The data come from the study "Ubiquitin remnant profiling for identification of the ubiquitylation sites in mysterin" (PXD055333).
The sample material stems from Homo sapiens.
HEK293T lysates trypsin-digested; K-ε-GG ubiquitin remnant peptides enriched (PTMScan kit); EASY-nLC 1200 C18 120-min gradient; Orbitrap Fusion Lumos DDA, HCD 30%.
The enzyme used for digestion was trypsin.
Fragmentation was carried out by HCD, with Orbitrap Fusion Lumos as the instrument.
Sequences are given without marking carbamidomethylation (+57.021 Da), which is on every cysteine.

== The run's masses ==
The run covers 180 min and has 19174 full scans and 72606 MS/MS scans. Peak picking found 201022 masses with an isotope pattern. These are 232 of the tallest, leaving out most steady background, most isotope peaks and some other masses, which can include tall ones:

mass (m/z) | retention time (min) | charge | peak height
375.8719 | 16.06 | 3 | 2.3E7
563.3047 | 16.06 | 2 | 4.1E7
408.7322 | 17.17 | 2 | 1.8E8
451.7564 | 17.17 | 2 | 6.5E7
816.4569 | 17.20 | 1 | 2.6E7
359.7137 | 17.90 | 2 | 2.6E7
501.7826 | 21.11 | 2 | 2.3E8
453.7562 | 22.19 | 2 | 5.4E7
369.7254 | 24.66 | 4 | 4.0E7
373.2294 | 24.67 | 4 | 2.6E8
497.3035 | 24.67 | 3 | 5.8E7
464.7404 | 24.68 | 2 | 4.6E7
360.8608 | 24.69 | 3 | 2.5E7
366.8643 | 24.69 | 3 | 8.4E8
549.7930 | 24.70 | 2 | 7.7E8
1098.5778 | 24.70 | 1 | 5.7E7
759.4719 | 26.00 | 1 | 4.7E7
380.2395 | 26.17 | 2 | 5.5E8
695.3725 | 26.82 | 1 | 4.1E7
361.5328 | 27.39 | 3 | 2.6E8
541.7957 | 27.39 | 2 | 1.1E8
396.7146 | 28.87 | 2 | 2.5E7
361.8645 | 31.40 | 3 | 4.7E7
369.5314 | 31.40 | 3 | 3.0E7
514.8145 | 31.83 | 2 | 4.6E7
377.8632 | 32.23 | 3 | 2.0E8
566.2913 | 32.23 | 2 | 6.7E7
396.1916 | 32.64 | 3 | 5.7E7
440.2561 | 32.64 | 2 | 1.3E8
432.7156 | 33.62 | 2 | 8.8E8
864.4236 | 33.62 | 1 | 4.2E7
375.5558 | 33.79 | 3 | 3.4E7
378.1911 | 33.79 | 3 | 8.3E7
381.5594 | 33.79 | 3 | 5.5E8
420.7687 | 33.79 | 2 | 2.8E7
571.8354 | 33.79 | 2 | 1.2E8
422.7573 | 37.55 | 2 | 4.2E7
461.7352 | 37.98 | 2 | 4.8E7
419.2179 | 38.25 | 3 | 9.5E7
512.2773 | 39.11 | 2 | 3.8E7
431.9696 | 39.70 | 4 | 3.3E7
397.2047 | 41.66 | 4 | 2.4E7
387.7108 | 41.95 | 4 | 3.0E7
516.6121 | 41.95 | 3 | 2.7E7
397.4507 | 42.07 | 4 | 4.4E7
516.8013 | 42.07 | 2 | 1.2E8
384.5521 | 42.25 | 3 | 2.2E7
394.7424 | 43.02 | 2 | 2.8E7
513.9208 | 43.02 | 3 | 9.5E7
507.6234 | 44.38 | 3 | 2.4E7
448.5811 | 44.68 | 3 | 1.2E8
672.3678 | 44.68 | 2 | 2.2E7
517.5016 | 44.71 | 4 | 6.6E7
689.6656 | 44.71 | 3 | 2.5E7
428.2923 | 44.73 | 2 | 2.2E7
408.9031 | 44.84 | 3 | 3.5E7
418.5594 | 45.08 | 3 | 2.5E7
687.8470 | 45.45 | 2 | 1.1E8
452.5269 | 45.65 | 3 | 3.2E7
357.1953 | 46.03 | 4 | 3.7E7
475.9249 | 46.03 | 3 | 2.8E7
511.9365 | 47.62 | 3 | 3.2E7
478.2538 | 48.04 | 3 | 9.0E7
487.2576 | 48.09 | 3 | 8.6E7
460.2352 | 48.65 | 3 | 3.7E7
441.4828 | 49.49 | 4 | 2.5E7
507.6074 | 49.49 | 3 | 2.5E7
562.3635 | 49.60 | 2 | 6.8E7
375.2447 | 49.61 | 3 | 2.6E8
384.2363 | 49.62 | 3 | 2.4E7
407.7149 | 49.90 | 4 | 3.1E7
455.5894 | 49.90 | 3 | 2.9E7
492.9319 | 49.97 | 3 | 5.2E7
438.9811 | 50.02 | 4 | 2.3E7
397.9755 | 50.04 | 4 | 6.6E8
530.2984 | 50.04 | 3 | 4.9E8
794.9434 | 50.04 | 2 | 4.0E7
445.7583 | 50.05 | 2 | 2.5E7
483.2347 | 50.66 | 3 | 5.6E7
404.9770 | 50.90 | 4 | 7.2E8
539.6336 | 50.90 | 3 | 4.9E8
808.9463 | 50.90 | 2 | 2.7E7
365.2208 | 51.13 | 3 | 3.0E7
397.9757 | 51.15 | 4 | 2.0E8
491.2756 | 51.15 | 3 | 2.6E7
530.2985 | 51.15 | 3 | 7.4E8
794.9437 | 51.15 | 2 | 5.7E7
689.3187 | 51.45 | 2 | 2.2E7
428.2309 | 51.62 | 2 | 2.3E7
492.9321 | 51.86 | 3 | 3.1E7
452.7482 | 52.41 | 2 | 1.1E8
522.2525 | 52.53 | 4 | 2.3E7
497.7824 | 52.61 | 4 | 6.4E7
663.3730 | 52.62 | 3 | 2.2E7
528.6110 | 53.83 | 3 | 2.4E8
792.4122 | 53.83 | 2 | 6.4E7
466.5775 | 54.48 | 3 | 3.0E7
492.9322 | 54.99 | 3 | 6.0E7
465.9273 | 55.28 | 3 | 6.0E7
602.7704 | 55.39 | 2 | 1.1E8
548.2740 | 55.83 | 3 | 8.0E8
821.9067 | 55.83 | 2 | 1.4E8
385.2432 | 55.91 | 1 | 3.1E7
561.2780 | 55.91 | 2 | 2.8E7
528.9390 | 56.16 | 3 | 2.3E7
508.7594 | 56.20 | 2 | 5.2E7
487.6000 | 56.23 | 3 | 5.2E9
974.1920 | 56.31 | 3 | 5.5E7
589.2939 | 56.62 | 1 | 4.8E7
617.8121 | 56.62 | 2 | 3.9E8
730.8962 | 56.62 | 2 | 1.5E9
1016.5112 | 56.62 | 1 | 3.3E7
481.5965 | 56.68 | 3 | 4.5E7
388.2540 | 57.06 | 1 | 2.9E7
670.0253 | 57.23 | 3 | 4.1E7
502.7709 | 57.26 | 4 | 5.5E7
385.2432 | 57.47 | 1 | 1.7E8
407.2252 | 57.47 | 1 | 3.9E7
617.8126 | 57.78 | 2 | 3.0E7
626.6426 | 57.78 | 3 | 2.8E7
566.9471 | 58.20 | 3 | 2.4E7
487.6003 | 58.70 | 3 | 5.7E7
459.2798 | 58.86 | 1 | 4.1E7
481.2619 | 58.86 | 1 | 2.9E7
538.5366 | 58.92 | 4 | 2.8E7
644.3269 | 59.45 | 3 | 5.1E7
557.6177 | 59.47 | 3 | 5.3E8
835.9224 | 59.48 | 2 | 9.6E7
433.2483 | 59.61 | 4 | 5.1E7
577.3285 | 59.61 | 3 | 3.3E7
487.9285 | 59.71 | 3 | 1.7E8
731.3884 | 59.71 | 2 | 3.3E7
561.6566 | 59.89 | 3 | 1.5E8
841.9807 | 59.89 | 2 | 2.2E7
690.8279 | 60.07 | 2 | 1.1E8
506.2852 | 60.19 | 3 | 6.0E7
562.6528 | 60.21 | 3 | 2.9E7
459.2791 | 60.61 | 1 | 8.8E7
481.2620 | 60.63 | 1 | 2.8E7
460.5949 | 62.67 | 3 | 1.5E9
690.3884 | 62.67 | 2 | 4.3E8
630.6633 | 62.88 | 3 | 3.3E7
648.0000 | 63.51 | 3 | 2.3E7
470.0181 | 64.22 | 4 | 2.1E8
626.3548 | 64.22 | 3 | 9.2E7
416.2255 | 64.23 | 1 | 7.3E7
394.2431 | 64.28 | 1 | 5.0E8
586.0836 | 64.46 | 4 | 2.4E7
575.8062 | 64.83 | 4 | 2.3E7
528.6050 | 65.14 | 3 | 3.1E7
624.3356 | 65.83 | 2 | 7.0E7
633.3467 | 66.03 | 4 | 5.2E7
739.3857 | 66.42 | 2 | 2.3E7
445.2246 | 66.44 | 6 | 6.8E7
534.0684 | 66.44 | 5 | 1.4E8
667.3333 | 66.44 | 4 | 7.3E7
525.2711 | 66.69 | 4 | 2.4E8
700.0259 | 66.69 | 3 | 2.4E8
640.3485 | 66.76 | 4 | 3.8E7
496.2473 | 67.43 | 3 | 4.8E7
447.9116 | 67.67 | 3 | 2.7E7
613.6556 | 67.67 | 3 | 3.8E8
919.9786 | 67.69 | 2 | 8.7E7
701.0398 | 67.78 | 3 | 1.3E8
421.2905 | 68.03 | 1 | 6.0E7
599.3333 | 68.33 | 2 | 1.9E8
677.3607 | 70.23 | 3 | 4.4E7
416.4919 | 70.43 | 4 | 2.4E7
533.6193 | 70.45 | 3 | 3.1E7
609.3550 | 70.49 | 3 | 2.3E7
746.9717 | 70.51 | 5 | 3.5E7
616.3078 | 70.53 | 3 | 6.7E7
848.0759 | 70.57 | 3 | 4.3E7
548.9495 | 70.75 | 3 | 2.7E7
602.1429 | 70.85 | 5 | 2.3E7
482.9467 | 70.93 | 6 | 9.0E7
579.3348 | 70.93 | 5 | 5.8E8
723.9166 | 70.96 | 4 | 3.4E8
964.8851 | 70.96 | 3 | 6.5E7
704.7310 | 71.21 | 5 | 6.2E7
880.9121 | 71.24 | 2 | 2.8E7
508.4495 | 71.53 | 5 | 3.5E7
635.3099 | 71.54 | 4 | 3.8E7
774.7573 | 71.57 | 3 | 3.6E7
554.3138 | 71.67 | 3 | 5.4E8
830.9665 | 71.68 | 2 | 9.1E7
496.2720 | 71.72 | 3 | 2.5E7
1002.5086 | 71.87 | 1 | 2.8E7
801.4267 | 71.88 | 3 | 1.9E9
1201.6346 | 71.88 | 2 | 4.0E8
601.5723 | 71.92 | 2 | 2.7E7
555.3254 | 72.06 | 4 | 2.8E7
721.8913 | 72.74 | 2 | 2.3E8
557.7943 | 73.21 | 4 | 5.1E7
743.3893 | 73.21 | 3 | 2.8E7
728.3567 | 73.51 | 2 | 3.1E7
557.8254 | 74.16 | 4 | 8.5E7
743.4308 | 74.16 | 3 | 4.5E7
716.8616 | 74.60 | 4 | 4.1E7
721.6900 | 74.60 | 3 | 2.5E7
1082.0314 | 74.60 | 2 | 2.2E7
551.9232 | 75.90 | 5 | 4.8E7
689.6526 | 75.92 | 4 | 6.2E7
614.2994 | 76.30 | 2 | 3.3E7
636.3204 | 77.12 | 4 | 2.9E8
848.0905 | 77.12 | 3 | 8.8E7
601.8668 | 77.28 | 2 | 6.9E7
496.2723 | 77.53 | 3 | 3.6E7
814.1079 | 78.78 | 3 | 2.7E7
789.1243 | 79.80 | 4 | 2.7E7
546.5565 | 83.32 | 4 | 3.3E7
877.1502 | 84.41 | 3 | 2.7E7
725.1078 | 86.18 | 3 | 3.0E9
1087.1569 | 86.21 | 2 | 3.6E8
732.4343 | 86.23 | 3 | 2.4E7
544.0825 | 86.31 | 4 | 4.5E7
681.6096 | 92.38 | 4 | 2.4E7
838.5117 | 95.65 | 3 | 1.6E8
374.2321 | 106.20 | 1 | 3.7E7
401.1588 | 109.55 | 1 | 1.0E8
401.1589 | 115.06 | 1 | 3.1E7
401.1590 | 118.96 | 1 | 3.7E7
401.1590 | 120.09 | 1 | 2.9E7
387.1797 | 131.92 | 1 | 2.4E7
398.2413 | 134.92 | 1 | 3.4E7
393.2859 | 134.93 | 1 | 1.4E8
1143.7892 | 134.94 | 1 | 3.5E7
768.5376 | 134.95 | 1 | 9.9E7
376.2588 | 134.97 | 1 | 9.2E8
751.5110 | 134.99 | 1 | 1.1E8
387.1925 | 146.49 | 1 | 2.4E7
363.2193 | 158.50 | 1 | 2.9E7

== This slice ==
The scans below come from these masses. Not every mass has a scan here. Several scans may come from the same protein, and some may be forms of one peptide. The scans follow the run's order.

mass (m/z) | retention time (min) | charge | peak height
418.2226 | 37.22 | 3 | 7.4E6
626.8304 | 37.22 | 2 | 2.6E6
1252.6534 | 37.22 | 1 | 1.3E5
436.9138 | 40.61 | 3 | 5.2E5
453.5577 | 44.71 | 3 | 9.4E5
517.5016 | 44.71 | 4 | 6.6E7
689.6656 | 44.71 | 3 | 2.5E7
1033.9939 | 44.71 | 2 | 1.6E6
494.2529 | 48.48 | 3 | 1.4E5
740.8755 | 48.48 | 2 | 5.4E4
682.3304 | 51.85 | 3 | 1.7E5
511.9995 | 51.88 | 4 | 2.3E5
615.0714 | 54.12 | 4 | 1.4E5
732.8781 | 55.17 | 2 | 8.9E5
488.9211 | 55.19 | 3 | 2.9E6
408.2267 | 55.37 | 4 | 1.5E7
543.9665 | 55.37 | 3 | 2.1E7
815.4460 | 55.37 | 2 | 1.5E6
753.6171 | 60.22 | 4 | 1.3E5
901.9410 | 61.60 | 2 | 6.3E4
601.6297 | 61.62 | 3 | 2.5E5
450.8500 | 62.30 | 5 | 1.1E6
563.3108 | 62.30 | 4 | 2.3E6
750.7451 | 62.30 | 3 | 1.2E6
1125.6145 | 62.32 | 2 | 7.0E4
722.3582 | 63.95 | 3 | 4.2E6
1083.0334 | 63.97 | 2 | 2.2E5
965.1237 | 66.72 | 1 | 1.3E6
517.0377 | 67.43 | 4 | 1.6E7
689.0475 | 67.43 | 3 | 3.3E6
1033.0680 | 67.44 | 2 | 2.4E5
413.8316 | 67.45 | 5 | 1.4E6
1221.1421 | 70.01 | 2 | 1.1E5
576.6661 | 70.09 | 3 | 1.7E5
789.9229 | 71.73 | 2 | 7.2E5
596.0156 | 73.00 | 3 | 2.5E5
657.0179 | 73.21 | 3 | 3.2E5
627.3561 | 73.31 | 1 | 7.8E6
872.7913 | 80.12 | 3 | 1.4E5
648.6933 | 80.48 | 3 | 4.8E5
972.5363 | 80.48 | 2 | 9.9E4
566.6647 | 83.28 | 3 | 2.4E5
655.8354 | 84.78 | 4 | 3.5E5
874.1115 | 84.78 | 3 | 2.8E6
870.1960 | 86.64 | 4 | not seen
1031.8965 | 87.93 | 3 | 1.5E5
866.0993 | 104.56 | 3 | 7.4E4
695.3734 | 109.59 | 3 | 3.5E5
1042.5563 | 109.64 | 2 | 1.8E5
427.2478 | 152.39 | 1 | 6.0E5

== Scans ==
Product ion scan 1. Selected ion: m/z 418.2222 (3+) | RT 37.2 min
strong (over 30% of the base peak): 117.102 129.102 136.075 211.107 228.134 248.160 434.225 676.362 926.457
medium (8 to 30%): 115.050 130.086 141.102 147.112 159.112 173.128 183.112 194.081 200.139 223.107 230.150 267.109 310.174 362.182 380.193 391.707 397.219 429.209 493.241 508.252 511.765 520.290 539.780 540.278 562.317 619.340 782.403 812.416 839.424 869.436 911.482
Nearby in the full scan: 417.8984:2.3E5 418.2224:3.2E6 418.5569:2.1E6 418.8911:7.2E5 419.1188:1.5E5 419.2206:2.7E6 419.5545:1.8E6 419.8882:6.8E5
Top hit: VQVSYK(+114.04)GETK
P(correct): 99%
Protein: Heat shock 70 kDa protein 1A (HSPA1A, P0DMV8)
Marked peaks:
  434.225 y4
  228.134 b2
  248.160 y2
  926.457 y7
  676.362 y5
  136.075 imm Y
  211.107 b2-NH3
  129.102 y1-H2O
  200.139 a2
  147.112 y1
  839.424 y6
  130.086 y1-NH3
  429.209 int(K(+114.04)GE)
  493.241 int(SYK(+114.04))
  310.174 b3-NH3
  230.150 y2-H2O

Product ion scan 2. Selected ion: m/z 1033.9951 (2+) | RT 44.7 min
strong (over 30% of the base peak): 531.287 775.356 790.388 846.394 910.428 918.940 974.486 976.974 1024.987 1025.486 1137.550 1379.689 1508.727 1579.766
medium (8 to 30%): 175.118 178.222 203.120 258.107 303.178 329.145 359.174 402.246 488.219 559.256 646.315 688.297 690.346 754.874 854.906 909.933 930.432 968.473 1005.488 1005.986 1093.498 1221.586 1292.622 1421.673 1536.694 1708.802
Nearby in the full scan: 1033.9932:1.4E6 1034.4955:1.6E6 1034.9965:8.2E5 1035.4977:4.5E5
Top hit: MVQEAEK(+114.04)YKAEDEVQR
P(correct): 99%
Protein: Heat shock 70 kDa protein 1A (HSPA1A, P0DMV8)
Marked peaks:
  846.394 y7
  1137.550 y9
  974.486 y8
  1025.486 parent-NH3 2+
  1379.689 y10
  918.940 y14 2+
  910.428 y14-NH3 2+
  531.287 y4
  1508.727 y11
  1024.987 parent-H2O 2+
  1579.766 y12
  790.388 y12 2+
  775.356 y6
  646.315 y5
  1708.802 y13
  1536.694 b12
  930.432 b7
  968.473 y15 2+
  359.174 b3
  1093.498 b8
  488.219 b4
  854.906 y13 2+
  1421.673 b11
  909.933 y14-H2O 2+
  688.297 b6
  203.120 a2
  175.118 y1
  1292.622 b10
  559.256 b5
  1221.586 b9
  690.346 y10 2+
  402.246 y3
  258.107 int(QE)
  754.874 y11 2+
  303.178 y2
  329.145 int(QEA)

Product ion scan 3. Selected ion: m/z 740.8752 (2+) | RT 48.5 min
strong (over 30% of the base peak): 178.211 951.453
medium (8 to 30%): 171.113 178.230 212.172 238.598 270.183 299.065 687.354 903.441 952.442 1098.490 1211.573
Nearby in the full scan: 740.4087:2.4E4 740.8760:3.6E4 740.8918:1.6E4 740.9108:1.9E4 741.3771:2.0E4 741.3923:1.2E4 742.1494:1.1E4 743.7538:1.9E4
Top hit: AVVLM(+15.99)GK(+114.04)NTMMR
P(correct): 90%
Protein: Large ribosomal subunit protein uL10 (RPLP0, P05388)
Marked peaks:
  951.453 y7
  171.113 b2
  1211.573 y9
  1098.490 y8
  270.183 b3

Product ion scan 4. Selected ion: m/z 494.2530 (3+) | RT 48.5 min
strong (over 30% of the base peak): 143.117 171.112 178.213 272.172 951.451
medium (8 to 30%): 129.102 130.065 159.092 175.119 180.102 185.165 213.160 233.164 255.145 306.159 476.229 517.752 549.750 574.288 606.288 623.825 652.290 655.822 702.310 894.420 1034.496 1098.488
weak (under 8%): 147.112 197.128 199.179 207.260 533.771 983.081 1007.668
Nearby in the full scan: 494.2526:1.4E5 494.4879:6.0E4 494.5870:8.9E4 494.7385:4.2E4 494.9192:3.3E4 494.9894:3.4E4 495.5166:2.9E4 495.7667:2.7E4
Same neutral mass as scan 3, at another charge and at about the same time. The peaks in common include that scan's b2, y7 and y8.
Top hit: AVVLM(+15.99)GK(+114.04)NTMMR
P(correct): 99%
Protein: Large ribosomal subunit protein uL10 (RPLP0, P05388)
Marked peaks:
  143.117 a2
  951.451 y7
  171.112 b2
  175.119 y1
  652.290 y5
  549.750 y8 2+
  185.165 int(VL-CO)
  606.288 y9 2+
  894.420 y6
  213.160 int(VL)
  1098.488 y8
  476.229 y7 2+
  306.159 y2
  574.288 y9-CH4SO 2+
  623.825 y10-CH4SO 2+
  655.822 y10 2+

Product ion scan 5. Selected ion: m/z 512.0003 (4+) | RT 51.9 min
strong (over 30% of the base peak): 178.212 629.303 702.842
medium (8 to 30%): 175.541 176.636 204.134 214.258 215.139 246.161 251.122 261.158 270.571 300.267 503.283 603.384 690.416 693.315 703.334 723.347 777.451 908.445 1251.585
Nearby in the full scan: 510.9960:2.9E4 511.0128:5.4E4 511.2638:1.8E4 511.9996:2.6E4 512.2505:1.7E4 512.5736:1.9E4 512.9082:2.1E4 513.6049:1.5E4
Top hit: NDGSAERPYFMSSTLK(+114.04)K
P(correct): 85%
Lower-ranked matches: NDGSAERPYFMSSTLKK(+114.04) [5%]
Protein: Choline transporter-like protein 2 (SLC44A2, Q8IWA5)
Marked peaks, assuming the first:
  777.451 y6
  908.445 y15 2+
  603.384 y4
  690.416 y5

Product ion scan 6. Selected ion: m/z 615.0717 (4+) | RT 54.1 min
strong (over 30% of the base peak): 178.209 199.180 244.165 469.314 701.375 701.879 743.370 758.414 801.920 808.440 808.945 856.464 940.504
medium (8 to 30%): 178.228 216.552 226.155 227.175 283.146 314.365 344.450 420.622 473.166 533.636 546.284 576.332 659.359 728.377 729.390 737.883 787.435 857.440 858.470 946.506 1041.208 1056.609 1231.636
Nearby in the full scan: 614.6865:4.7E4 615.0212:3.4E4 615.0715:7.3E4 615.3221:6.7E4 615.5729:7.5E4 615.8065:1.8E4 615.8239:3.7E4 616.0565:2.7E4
Top hit: K(+114.04)KNEELEQLYQDQEVPKPK
P(correct): 55%
Lower-ranked matches: KK(+114.04)NEELEQLYQDQEVPKPK [30%]
Protein: Pyridoxine-5'-phosphate oxidase (PNPO, Q9NVS9)
Marked peaks, assuming the first:
  469.314 y4
  244.165 y2
  940.504 y8
  743.370 b5
  856.464 b6
  728.377 y12-NH3 2+
  226.155 y2-H2O
  1231.636 y10

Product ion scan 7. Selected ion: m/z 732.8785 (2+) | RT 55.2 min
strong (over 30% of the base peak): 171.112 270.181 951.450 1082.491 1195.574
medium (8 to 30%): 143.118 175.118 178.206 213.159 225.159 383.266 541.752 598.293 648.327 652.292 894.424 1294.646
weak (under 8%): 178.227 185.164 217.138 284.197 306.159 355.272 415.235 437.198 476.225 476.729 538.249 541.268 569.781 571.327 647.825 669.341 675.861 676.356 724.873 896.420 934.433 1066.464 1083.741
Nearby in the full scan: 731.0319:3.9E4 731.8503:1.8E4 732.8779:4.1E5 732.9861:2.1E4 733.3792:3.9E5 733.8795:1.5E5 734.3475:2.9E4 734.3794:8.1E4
Compared with scan 3, the neutral mass is about 15.99 Da lighter. Shared peaks include scan 3's b2, b3 and y7. Moved by the same mass: that scan's y8 to 1082.491, y9 to 1195.574.
Top hit: AVVLMGK(+114.04)NTMMR
P(correct): 99%
Protein: Large ribosomal subunit protein uL10 (RPLP0, P05388)
Marked peaks:
  951.450 y7
  1082.491 y8
  270.181 b3
  1195.574 y9
  171.112 b2
  383.266 b4
  143.118 a2
  652.292 y5
  1294.646 y10
  894.424 y6
  541.752 y8 2+
  598.293 y9 2+
  213.159 int(VL)
  175.118 y1
  538.249 y4
  355.272 a4
  185.164 int(VL-CO)
  934.433 y7-NH3
  306.159 y2
  647.825 y10 2+
  437.198 y3
  476.729 y7 2+ 13C
  476.225 y7 2+
  571.327 b6

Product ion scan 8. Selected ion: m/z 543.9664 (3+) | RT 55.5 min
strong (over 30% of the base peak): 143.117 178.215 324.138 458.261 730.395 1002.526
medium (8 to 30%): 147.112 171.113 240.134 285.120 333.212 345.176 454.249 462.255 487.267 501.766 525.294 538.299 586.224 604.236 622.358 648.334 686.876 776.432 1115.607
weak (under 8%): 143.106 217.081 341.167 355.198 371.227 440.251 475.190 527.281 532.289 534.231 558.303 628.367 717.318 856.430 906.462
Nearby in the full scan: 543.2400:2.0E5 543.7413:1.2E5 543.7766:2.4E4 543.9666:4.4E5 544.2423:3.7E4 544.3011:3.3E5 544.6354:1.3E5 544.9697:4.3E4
Top hit: GLSEKLPEKWESVK
P(correct): 99%
Protein: Ribosomal L1 domain-containing protein 1 (RSL1D1, O76021)
Marked peaks:
  730.395 y12 2+
  143.117 a2
  1002.526 y8
  458.261 int(LSEK)
  648.334 y5
  622.358 y10 2+
  171.113 b2
  487.267 y12 3+
  147.112 y1
  1115.607 y9
  501.766 y8 2+
  776.432 y6
  686.876 y11 2+
  462.255 y4
  240.134 b3-H2O
  333.212 y3
  345.176 int(SEK)
  371.227 int(EKL)
  355.198 int(PEK)
  558.303 y9 2+
  628.367 b6
  217.081 int(SE)

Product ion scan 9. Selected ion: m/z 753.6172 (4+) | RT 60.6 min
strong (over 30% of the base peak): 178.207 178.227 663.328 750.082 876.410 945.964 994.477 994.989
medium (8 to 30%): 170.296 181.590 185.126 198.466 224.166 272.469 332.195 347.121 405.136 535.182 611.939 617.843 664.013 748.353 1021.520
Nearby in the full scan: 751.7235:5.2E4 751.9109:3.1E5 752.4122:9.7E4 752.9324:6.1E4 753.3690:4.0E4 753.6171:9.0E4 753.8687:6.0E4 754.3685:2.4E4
Top hit: no confident match

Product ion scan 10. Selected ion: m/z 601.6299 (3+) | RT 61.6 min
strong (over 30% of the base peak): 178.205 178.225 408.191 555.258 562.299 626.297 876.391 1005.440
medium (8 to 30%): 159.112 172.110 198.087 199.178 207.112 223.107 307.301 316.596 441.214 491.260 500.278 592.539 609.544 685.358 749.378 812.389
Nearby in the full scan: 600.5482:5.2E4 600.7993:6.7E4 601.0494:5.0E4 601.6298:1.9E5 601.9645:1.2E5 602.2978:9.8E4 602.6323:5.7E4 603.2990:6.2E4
Top hit: VSAK(+114.04)NALESYAFNM(+15.99)K
P(correct): 99%
Protein: Heat shock 70 kDa protein 1A (HSPA1A, P0DMV8)
Marked peaks:
  876.391 y7
  626.297 y5
  1005.440 y8
  555.258 y4
  562.299 y5-CH4SO
  408.191 y3
  685.358 b6
  491.260 y4-CH4SO
  812.389 y7-CH4SO
  500.278 b4
  159.112 a2

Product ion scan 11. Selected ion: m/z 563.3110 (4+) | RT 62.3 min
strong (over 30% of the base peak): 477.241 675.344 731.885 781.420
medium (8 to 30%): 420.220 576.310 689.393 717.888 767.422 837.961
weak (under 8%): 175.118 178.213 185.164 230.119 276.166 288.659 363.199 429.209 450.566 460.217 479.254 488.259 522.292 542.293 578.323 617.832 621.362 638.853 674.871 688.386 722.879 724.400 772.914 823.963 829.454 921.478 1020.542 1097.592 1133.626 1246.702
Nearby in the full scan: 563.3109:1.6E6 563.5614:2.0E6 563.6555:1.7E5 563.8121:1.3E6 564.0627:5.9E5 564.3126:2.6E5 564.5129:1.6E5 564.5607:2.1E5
Top hit: DAK(+114.04)LDKAQIHDLVLVGGSTR
P(correct): 99%
Protein: Heat shock 70 kDa protein 1A (HSPA1A, P0DMV8)
Marked peaks:
  477.241 y5
  781.420 b13 2+
  731.885 b12 2+
  675.344 b11 2+
  576.310 y6
  837.961 b14 2+
  420.220 y4
  689.393 y7
  429.209 b3
  1097.592 b9
  363.199 y3
  617.832 b10 2+
  450.566 b11 3+
  230.119 y5-H2O 2+
  772.914 b13-NH3 2+
  288.659 y6 2+
  542.293 b4
  460.217 y5-NH3
  175.118 y1
  724.400 y14-H2O 2+
  829.454 b14-NH3 2+
  488.259 b12 3+
  722.879 b12-H2O 2+
  276.166 y2

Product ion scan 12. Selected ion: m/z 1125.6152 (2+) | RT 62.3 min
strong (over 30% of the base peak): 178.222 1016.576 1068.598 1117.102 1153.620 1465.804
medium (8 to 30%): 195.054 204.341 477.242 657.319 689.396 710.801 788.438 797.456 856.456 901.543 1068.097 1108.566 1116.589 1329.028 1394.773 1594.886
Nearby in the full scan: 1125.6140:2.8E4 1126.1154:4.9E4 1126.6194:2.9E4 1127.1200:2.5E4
Top hit: DAK(+114.04)LDKAQIHDLVLVGGSTR
P(correct): 90%
Protein: Heat shock 70 kDa protein 1A (HSPA1A, P0DMV8)
Marked peaks:
  1068.598 y19 2+ 13C
  1153.620 y11
  1117.102 parent-NH3 2+
  1465.804 y14
  1016.576 y10
  689.396 y7
  901.543 y9
  856.456 b7
  1394.773 y13
  1116.589 parent-H2O 2+
  477.242 y5
  797.456 y15 2+
  1068.097 y19 2+
  657.319 b5
  788.438 y15-H2O 2+

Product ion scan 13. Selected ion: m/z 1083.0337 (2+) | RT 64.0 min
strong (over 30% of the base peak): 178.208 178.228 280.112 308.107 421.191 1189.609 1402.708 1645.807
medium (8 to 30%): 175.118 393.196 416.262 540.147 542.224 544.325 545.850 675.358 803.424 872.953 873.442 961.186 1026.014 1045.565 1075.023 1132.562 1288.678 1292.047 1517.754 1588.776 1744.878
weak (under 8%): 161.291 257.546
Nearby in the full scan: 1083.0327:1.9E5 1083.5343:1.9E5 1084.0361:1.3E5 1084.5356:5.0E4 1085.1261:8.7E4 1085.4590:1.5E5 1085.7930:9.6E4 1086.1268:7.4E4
Top hit: CFIVGADNVGSK(+114.04)QMQQIR
P(correct): 99%
Protein: Large ribosomal subunit protein uL10 (RPLP0, P05388) (or a close relative)
Marked peaks:
  1189.609 y9
  1645.807 y14
  421.191 b3
  308.107 b2
  280.112 a2
  1402.708 y11
  1517.754 y12
  1744.878 y15
  803.424 y6
  872.953 y15 2+
  1288.678 y10
  416.262 y3
  675.358 y5
  1588.776 y13
  393.196 a3
  1045.565 y7
  544.325 y4
  175.118 y1

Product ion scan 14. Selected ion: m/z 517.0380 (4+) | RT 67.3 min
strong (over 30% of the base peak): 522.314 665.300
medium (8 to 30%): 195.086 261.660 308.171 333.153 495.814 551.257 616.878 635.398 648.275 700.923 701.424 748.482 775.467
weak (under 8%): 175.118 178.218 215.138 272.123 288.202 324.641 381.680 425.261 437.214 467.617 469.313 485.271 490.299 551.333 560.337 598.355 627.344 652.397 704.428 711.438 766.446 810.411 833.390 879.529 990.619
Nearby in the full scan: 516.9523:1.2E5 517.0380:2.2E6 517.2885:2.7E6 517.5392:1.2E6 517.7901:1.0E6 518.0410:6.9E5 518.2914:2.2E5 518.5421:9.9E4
Top hit: GHLENNPALEK(+114.04)LLPHIR
P(correct): 99%
Protein: Large ribosomal subunit protein uL10 (RPLP0, P05388)
Marked peaks:
  522.314 y4
  665.300 b6
  635.398 y5
  748.482 y6
  616.878 y9 2+
  195.086 b2
  261.660 y4 2+
  551.257 b5
  701.424 y11 2+ 13C
  700.923 y11 2+
  648.275 b6-NH3
  308.171 b3
  333.153 b6 2+
  495.814 y7 2+
  990.619 y7
  485.271 int(LEK(+114.04))
  175.118 y1
  437.214 b4
  598.355 int(LEK(+114.04)L)
  425.261 y3
  467.617 y11 3+
  551.333 y8-H2O 2+
  560.337 y8 2+
  469.313 int(K(+114.04)LL)
  652.397 y10 2+
  833.390 b8
  381.680 b7 2+
  766.446 int(PALEK(+114.04)L)
  324.641 b6-NH3 2+
  288.202 y2

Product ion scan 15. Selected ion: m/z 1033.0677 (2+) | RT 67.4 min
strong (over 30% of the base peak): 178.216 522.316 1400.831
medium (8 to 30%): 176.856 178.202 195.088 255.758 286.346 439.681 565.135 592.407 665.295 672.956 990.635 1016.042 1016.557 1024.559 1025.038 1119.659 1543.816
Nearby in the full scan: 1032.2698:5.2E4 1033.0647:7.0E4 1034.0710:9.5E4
The same neutral mass as scan 14, at another charge and at about the same time. Shared peaks include scan 14's b2, b6, y4 and y7.
Top hit: GHLENNPALEK(+114.04)LLPHIR
P(correct): 90%
Protein: Large ribosomal subunit protein uL10 (RPLP0, P05388)
Marked peaks:
  1400.831 y11
  522.316 y4
  1024.559 parent-NH3 2+
  195.088 b2
  665.295 b6
  990.635 y7
  1543.816 b13
  1119.659 y8

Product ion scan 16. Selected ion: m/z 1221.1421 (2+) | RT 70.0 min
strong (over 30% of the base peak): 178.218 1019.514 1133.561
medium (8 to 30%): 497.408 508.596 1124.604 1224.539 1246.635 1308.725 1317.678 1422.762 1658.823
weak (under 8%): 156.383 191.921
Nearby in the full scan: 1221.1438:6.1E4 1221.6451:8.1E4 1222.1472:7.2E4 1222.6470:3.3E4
Top hit: LIGDAAK(+114.04)NQVALNPQNTVFDAK
P(correct): 60%
Protein: Heat shock 70 kDa protein 1A (HSPA1A, P0DMV8), if the peptide is right
Marked peaks:
  1019.514 y9
  1133.561 y10
  1317.678 y12
  1246.635 y11
  1422.762 b13
  1308.725 b12
  1124.604 b10

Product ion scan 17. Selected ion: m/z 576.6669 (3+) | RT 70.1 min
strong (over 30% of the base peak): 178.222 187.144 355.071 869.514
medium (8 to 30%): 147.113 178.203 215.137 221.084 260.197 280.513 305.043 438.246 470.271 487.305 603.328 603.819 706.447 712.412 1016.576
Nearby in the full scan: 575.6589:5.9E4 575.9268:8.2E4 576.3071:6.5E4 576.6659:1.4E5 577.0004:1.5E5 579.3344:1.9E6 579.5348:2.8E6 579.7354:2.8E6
Top hit: KQAAAK(+114.04)FYSFLVLK
P(correct): 90%
Protein: Double-strand-break repair protein rad21 homolog (RAD21, O60216) (or a close relative)
Marked peaks:
  869.514 y7
  706.447 y6
  1016.576 y8
  260.197 y2
  712.412 b6
  470.271 b5
  147.113 y1

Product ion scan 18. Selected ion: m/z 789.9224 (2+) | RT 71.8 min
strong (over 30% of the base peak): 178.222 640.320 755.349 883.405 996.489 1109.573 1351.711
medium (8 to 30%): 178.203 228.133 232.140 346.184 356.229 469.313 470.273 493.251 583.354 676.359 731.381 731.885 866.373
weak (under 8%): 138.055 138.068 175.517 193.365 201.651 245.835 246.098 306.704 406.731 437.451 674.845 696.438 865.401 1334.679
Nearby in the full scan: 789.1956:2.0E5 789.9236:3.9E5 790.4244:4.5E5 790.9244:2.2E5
Top hit: VQK(+114.04)LLQDFFNGR
P(correct): 99%
Protein: Heat shock 70 kDa protein 1A (HSPA1A, P0DMV8)
Marked peaks:
  996.489 y8
  1109.573 y9
  883.405 y7
  1351.711 y10
  640.320 y5
  755.349 y6
  470.273 b3
  731.885 y11-H2O 2+ 13C
  493.251 y4
  676.359 y10 2+
  356.229 int(K(+114.04)L)
  228.133 b2
  469.313 int(K(+114.04)LL)
  731.381 y11-H2O 2+
  232.140 y2
  346.184 y3
  866.373 y7-NH3
  583.354 b4
  1334.679 y10-NH3
  696.438 b5
  865.401 y7-H2O

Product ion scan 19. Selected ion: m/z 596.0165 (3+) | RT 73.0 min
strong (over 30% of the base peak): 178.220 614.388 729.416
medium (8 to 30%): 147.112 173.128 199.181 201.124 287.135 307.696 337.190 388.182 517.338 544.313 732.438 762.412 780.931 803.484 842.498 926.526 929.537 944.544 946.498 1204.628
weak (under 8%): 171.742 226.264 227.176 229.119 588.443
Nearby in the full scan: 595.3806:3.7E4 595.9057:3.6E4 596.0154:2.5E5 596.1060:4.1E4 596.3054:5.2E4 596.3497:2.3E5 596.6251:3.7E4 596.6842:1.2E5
Top hit: LLK(+114.04)LTSSSIDPGLSIK
P(correct): 99%
Protein: Deoxynucleotidyltransferase terminal-interacting protein 2 (DNTTIP2, Q5QJE6)
Marked peaks:
  614.388 y6
  729.416 y7
  199.181 a2
  926.526 b8-H2O
  307.696 y6 2+
  147.112 y1
  201.124 int(SI)
  944.544 b8
  1204.628 y12
  173.128 int(SI-CO)
  517.338 y5
  929.537 y9
  544.313 int(K(+114.04)LTS)
  842.498 y8
  227.176 b2
  229.119 int(ID)

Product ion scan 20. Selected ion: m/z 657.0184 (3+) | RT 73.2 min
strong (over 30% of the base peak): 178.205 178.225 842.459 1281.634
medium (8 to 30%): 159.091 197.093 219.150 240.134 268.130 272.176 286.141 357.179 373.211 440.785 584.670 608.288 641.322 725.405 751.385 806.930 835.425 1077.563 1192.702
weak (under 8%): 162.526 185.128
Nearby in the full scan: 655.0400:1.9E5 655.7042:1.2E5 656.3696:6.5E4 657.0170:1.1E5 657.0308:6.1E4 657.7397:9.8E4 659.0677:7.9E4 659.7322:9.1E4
Top hit: (+42.01)-ATAAYEQLK(+114.04)LHITPEK
P(correct): 85%
Protein: Phosphatidylinositol-3-phosphatase SAC1 (SACM1L, Q9NTJ5)
Marked peaks:
  842.459 y13 2+
  806.930 y12 2+
  286.141 b3
  725.405 y11 2+
  268.130 b3-H2O
  373.211 y3
  357.179 b4
  197.093 b2-H2O
  1192.702 y9

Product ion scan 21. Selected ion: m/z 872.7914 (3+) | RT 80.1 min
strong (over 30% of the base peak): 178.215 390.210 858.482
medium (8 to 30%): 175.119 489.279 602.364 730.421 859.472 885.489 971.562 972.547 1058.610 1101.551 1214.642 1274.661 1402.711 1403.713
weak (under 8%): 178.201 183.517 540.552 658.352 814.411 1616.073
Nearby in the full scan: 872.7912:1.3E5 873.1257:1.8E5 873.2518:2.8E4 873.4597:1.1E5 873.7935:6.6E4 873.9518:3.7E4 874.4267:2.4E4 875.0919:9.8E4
Top hit: SSQLK(+114.04)NLSELQDTSLQQLVSQR
P(correct): 99%
Protein: Deoxynucleotidyltransferase terminal-interacting protein 2 (DNTTIP2, Q5QJE6)
Marked peaks:
  390.210 y3
  858.482 y7
  1274.661 y11
  730.421 y6
  489.279 y4
  1058.610 y9
  602.364 y5
  1101.551 b9
  971.562 y8
  1403.713 y12 13C
  1214.642 b10
  1402.711 y12
  175.119 y1
  885.489 b7
  658.352 b5
  814.411 b14-H2O 2+

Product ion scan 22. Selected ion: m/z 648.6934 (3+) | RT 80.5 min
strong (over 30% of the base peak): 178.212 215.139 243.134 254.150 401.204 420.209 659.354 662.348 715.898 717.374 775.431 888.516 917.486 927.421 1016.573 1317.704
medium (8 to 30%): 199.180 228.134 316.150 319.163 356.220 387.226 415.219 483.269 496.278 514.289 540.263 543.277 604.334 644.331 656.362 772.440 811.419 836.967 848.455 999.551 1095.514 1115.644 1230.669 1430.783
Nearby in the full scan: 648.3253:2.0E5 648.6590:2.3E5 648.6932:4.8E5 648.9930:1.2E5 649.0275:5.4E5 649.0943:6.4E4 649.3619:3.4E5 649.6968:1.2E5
Top hit: GTIEILSDVQLIK(+114.04)TGDK
P(correct): 99%
Protein: Large ribosomal subunit protein uL10 (RPLP0, P05388) (or a close relative)
Marked peaks:
  888.516 y7
  775.431 y6
  662.348 y5
  1016.573 y8
  1317.704 y11
  254.150 b3-H2O
  243.134 int(IE)
  420.209 y4
  715.898 y12 2+
  215.139 int(TI)
  401.204 b4
  659.354 y11 2+
  999.551 y8-NH3
  1430.783 y12
  1230.669 y10
  1115.644 y9
  772.440 y13 2+
  356.220 int(IEI)
  319.163 y3
  316.150 int(LSD)
  836.967 y14 2+
  496.278 b5-H2O
  811.419 b8-H2O
  644.331 y5-H2O
  415.219 int(LSDV)
  228.134 int(VQ)
  514.289 b5
Probably co-isolated: HTAMVSWGGVSIPNSPFR [z=3] - b5 540.263, y6 717.374, y8 917.486, b9 927.421

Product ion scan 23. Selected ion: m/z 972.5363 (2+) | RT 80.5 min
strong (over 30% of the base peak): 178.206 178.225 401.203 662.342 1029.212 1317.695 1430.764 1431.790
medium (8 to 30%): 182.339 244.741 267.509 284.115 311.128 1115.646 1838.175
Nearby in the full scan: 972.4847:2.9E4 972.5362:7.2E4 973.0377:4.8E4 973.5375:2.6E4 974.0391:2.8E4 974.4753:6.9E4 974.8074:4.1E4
Same neutral mass as scan 22, at another charge and at about the same time. The peaks in common include that scan's b4, y5, y9, y11 and y12.
Top hit: GTIEILSDVQLIK(+114.04)TGDK
P(correct): 75%
Lower-ranked matches: GTIEILSDVQLIKTGDK(+114.04) [15%]
Protein: Large ribosomal subunit protein uL10 (RPLP0, P05388) (or a close relative)
Marked peaks, assuming the first:
  1317.695 y11
  662.342 y5
  1430.764 y12
  401.203 b4
  1115.646 y9

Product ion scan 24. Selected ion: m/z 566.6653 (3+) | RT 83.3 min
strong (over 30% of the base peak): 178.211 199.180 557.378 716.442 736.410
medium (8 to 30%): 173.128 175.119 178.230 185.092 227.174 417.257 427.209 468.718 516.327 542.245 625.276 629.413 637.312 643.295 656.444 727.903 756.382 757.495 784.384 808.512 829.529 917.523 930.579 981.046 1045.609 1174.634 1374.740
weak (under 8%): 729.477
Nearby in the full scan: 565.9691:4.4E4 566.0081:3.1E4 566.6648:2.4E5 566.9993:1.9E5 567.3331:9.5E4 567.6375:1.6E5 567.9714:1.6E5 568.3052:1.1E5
Top hit: ILPSLEDTLSLVK(+114.04)R
P(correct): 99%
Protein: tRNA-dihydrouridine(20) synthase [NAD(P)+]-like (DUS2, Q9NX74)
Marked peaks:
  199.180 a2
  716.442 y5
  736.410 y12 2+
  516.327 y3
  175.119 y1
  1174.634 y9
  417.257 y2
  629.413 y4
  1374.740 y11
  1045.609 y8
  227.174 b2
  185.092 int(PS)
  643.295 int(PSLEDT)
  930.579 y7
  542.245 int(PSLED)
  829.529 y6
  727.903 y12-NH3 2+

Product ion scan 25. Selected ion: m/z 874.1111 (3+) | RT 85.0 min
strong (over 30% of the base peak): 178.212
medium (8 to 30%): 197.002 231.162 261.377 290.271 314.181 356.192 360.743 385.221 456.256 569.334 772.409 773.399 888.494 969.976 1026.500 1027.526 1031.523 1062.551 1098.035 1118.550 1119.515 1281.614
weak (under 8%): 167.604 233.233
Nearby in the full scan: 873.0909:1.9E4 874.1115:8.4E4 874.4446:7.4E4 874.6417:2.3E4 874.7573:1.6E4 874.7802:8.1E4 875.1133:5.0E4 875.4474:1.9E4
Top hit: (+42.01)-AK(+114.04)AAAIGIDLGTTYSCVGVFQHGK
P(correct): 90%
Protein: Heat shock 70 kDa protein 1A (HSPA1A, P0DMV8)
Marked peaks:
  1118.550 y10
  969.976 y18 2+
  1026.500 y19 2+
  1281.614 y11
  456.256 int(K(+114.04)AAA)
  385.221 int(K(+114.04)AA)
  356.192 b2
  1031.523 y9
  772.409 y7

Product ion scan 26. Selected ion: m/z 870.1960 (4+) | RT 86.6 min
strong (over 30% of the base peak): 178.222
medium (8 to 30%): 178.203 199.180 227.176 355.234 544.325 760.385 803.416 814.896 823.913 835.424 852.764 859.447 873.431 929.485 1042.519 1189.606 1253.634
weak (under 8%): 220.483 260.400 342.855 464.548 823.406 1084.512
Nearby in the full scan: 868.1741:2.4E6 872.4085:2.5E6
Top hit: IIQLLDDYPK(+114.04)CFIVGADNVGSK(+114.04)QMQQIR
P(correct): 35%
Protein: Large ribosomal subunit protein uL10 (RPLP0, P05388) (or a close relative), if the peptide is right
Marked peaks:
  1189.606 y9
  199.180 a2
  355.234 b3
  823.913 y14 2+ 13C
  544.325 y4
  835.424 y20 3+
  760.385 int(PK(+114.04)CFI)
  929.485 y16 2+
  803.416 y6
  859.447 int(PK(+114.04)CFIV)
  814.896 y14-NH3 2+
  227.176 b2
  823.406 y14 2+

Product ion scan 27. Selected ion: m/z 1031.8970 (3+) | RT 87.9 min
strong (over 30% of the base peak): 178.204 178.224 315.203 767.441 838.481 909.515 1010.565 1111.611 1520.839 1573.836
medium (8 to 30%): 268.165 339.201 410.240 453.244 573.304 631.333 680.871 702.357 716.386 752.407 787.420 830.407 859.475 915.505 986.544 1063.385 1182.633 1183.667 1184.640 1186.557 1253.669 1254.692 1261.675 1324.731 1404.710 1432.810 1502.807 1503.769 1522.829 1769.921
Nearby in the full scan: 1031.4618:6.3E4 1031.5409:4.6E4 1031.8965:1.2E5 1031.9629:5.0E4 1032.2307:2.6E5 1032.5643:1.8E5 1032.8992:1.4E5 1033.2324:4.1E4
Top hit: VK(+114.04)AFLADPSAFVAAAPVAAATTAAPAAAAAPAK
P(correct): 90%
Protein: Large ribosomal subunit protein uL10 (RPLP0, P05388)
Marked peaks:
  767.441 y9
  838.481 y10
  1573.836 b15
  1111.611 y13
  909.515 y11
  1520.839 y18
  1010.565 y12
  315.203 y3
  680.871 b12 2+
  268.165 int(APV)
  716.386 b13 2+
  1182.633 y14
  752.407 y18-NH3 2+
  1261.675 b11
  1502.807 b14
  859.475 b7
  453.244 int(PAAAAA)
  787.420 b15 2+
  1253.669 y15
  1324.731 y16
  410.240 int(PVAAA)
  573.304 int(PSAFVA)
  339.201 int(AAPV)
  631.333 b11 2+

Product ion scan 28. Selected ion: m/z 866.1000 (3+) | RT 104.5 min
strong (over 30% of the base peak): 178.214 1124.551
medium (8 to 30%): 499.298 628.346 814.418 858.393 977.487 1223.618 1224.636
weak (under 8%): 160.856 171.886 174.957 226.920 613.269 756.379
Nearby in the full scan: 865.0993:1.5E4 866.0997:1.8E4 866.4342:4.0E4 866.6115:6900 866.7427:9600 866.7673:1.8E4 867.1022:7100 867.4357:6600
Top hit: GK(+114.04)ELDSNPFASLVFYWEPLNR
P(correct): 90%
Protein: Pyridoxine-5'-phosphate oxidase (PNPO, Q9NVS9)
Marked peaks:
  1124.551 y8
  814.418 y6
  977.487 y7
  499.298 y4
  858.393 b7
  1223.618 y9
  628.346 y5

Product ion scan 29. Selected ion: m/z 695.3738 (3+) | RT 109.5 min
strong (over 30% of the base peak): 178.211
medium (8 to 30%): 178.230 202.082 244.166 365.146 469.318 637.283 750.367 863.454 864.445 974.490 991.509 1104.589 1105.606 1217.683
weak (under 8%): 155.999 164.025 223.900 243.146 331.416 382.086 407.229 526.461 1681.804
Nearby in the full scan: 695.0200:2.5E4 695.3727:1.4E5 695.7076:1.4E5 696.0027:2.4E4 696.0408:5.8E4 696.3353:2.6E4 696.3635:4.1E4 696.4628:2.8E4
Top hit: SNYFLK(+114.04)IIQLLDDYPK
P(correct): 99%
Protein: Large ribosomal subunit protein uL10 (RPLP0, P05388) (or a close relative)
Marked peaks:
  863.454 y7
  202.082 b2
  244.166 y2
  991.509 y8
  974.490 y8-NH3
  750.367 y6
  1217.683 y10
  1104.589 y9
  365.146 b3
  637.283 y5
  407.229 y3

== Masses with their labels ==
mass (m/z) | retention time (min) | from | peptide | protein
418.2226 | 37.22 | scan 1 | VQVSYK(+114.04)GETK | HSPA1A
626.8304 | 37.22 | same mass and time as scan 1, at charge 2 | VQVSYK(+114.04)GETK | HSPA1A
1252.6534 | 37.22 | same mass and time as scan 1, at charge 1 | VQVSYK(+114.04)GETK | HSPA1A
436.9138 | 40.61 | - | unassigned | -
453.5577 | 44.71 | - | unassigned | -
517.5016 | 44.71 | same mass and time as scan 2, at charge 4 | MVQEAEK(+114.04)YKAEDEVQR | HSPA1A
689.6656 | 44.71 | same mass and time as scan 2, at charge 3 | MVQEAEK(+114.04)YKAEDEVQR | HSPA1A
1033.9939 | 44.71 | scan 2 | MVQEAEK(+114.04)YKAEDEVQR | HSPA1A
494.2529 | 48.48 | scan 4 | AVVLM(+15.99)GK(+114.04)NTMMR | RPLP0
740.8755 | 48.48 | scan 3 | AVVLM(+15.99)GK(+114.04)NTMMR | RPLP0
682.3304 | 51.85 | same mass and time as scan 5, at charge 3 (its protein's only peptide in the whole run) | NDGSAERPYFMSSTLK(+114.04)K (site uncertain) | SLC44A2 (rests on one peptide)
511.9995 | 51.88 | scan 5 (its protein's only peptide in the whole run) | NDGSAERPYFMSSTLK(+114.04)K (site uncertain) | SLC44A2 (rests on one peptide)
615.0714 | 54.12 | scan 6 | K(+114.04)KNEELEQLYQDQEVPKPK (site uncertain) | PNPO
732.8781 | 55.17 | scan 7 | AVVLMGK(+114.04)NTMMR | RPLP0
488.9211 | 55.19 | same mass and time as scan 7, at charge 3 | AVVLMGK(+114.04)NTMMR | RPLP0
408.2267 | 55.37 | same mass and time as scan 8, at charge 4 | GLSEKLPEKWESVK | RSL1D1
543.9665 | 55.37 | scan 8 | GLSEKLPEKWESVK | RSL1D1
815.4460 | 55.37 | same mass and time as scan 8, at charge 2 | GLSEKLPEKWESVK | RSL1D1
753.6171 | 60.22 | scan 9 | unassigned | -
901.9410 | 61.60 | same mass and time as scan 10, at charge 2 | VSAK(+114.04)NALESYAFNM(+15.99)K | HSPA1A
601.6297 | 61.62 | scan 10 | VSAK(+114.04)NALESYAFNM(+15.99)K | HSPA1A
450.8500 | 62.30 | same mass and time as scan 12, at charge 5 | DAK(+114.04)LDKAQIHDLVLVGGSTR | HSPA1A
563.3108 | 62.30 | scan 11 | DAK(+114.04)LDKAQIHDLVLVGGSTR | HSPA1A
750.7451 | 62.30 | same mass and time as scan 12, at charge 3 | DAK(+114.04)LDKAQIHDLVLVGGSTR | HSPA1A
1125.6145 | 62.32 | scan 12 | DAK(+114.04)LDKAQIHDLVLVGGSTR | HSPA1A
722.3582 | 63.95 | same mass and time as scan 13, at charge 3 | CFIVGADNVGSK(+114.04)QMQQIR | RPLP0 (or a close relative)
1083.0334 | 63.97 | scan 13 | CFIVGADNVGSK(+114.04)QMQQIR | RPLP0 (or a close relative)
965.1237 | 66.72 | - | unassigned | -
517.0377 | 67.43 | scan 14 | GHLENNPALEK(+114.04)LLPHIR | RPLP0
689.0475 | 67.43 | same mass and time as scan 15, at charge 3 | GHLENNPALEK(+114.04)LLPHIR | RPLP0
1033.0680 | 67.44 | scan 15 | GHLENNPALEK(+114.04)LLPHIR | RPLP0
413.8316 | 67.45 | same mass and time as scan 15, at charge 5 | GHLENNPALEK(+114.04)LLPHIR | RPLP0
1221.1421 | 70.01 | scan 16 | LIGDAAK(+114.04)NQVALNPQNTVFDAK (uncertain) | HSPA1A, if the peptide is right
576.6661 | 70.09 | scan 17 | KQAAAK(+114.04)FYSFLVLK | RAD21 (or a close relative)
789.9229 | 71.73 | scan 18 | VQK(+114.04)LLQDFFNGR | HSPA1A
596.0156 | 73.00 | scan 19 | LLK(+114.04)LTSSSIDPGLSIK | DNTTIP2
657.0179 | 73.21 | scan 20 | (+42.01)-ATAAYEQLK(+114.04)LHITPEK | SACM1L
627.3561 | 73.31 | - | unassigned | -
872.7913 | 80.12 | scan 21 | SSQLK(+114.04)NLSELQDTSLQQLVSQR | DNTTIP2
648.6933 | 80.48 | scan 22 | GTIEILSDVQLIK(+114.04)TGDK | RPLP0 (or a close relative)
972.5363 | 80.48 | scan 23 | GTIEILSDVQLIK(+114.04)TGDK (site uncertain) | RPLP0 (or a close relative)
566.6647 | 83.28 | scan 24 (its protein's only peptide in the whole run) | ILPSLEDTLSLVK(+114.04)R | DUS2 (rests on one peptide)
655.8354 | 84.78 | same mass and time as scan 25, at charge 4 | (+42.01)-AK(+114.04)AAAIGIDLGTTYSCVGVFQHGK | HSPA1A
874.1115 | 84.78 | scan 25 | (+42.01)-AK(+114.04)AAAIGIDLGTTYSCVGVFQHGK | HSPA1A
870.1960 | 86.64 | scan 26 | IIQLLDDYPK(+114.04)CFIVGADNVGSK(+114.04)QMQQIR (only a guess) | RPLP0 (or a close relative), if the peptide is right
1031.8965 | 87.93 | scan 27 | VK(+114.04)AFLADPSAFVAAAPVAAATTAAPAAAAAPAK | RPLP0
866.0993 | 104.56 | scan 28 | GK(+114.04)ELDSNPFASLVFYWEPLNR | PNPO
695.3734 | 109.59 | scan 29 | SNYFLK(+114.04)IIQLLDDYPK | RPLP0 (or a close relative)
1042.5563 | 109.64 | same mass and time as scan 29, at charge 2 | SNYFLK(+114.04)IIQLLDDYPK | RPLP0 (or a close relative)
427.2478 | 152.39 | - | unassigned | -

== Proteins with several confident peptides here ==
- Scans 1, 2, 10, 11, 12, 18 and 25: 6 peptides of Heat shock 70 kDa protein 1A (HSPA1A, P0DMV8). These scans cover residues 2-25, 103-112, 323-342, 346-357, 518-533 and 536-550 of its 641 residues. Scan 16 may belong here too.
- Scans 3, 4, 7, 13, 14, 15, 22, 23, 27 and 29: 6 peptides of Large ribosomal subunit protein uL10 (RPLP0, P05388). These scans cover residues 11-44, 51-62, 67-83, 150-166 and 265-297 of its 317 residues. 3 of the peptides could also come from a close relative. Scan 26 may belong here too.
- Scans 6 and 28: 2 peptides of Pyridoxine-5'-phosphate oxidase (PNPO, Q9NVS9). These scans cover residues 118-138 and 186-204 of its 261 residues.
- Scans 19 and 21: 2 peptides of Deoxynucleotidyltransferase terminal-interacting protein 2 (DNTTIP2, Q5QJE6). These scans cover residues 317-338 and 556-571 of its 756 residues.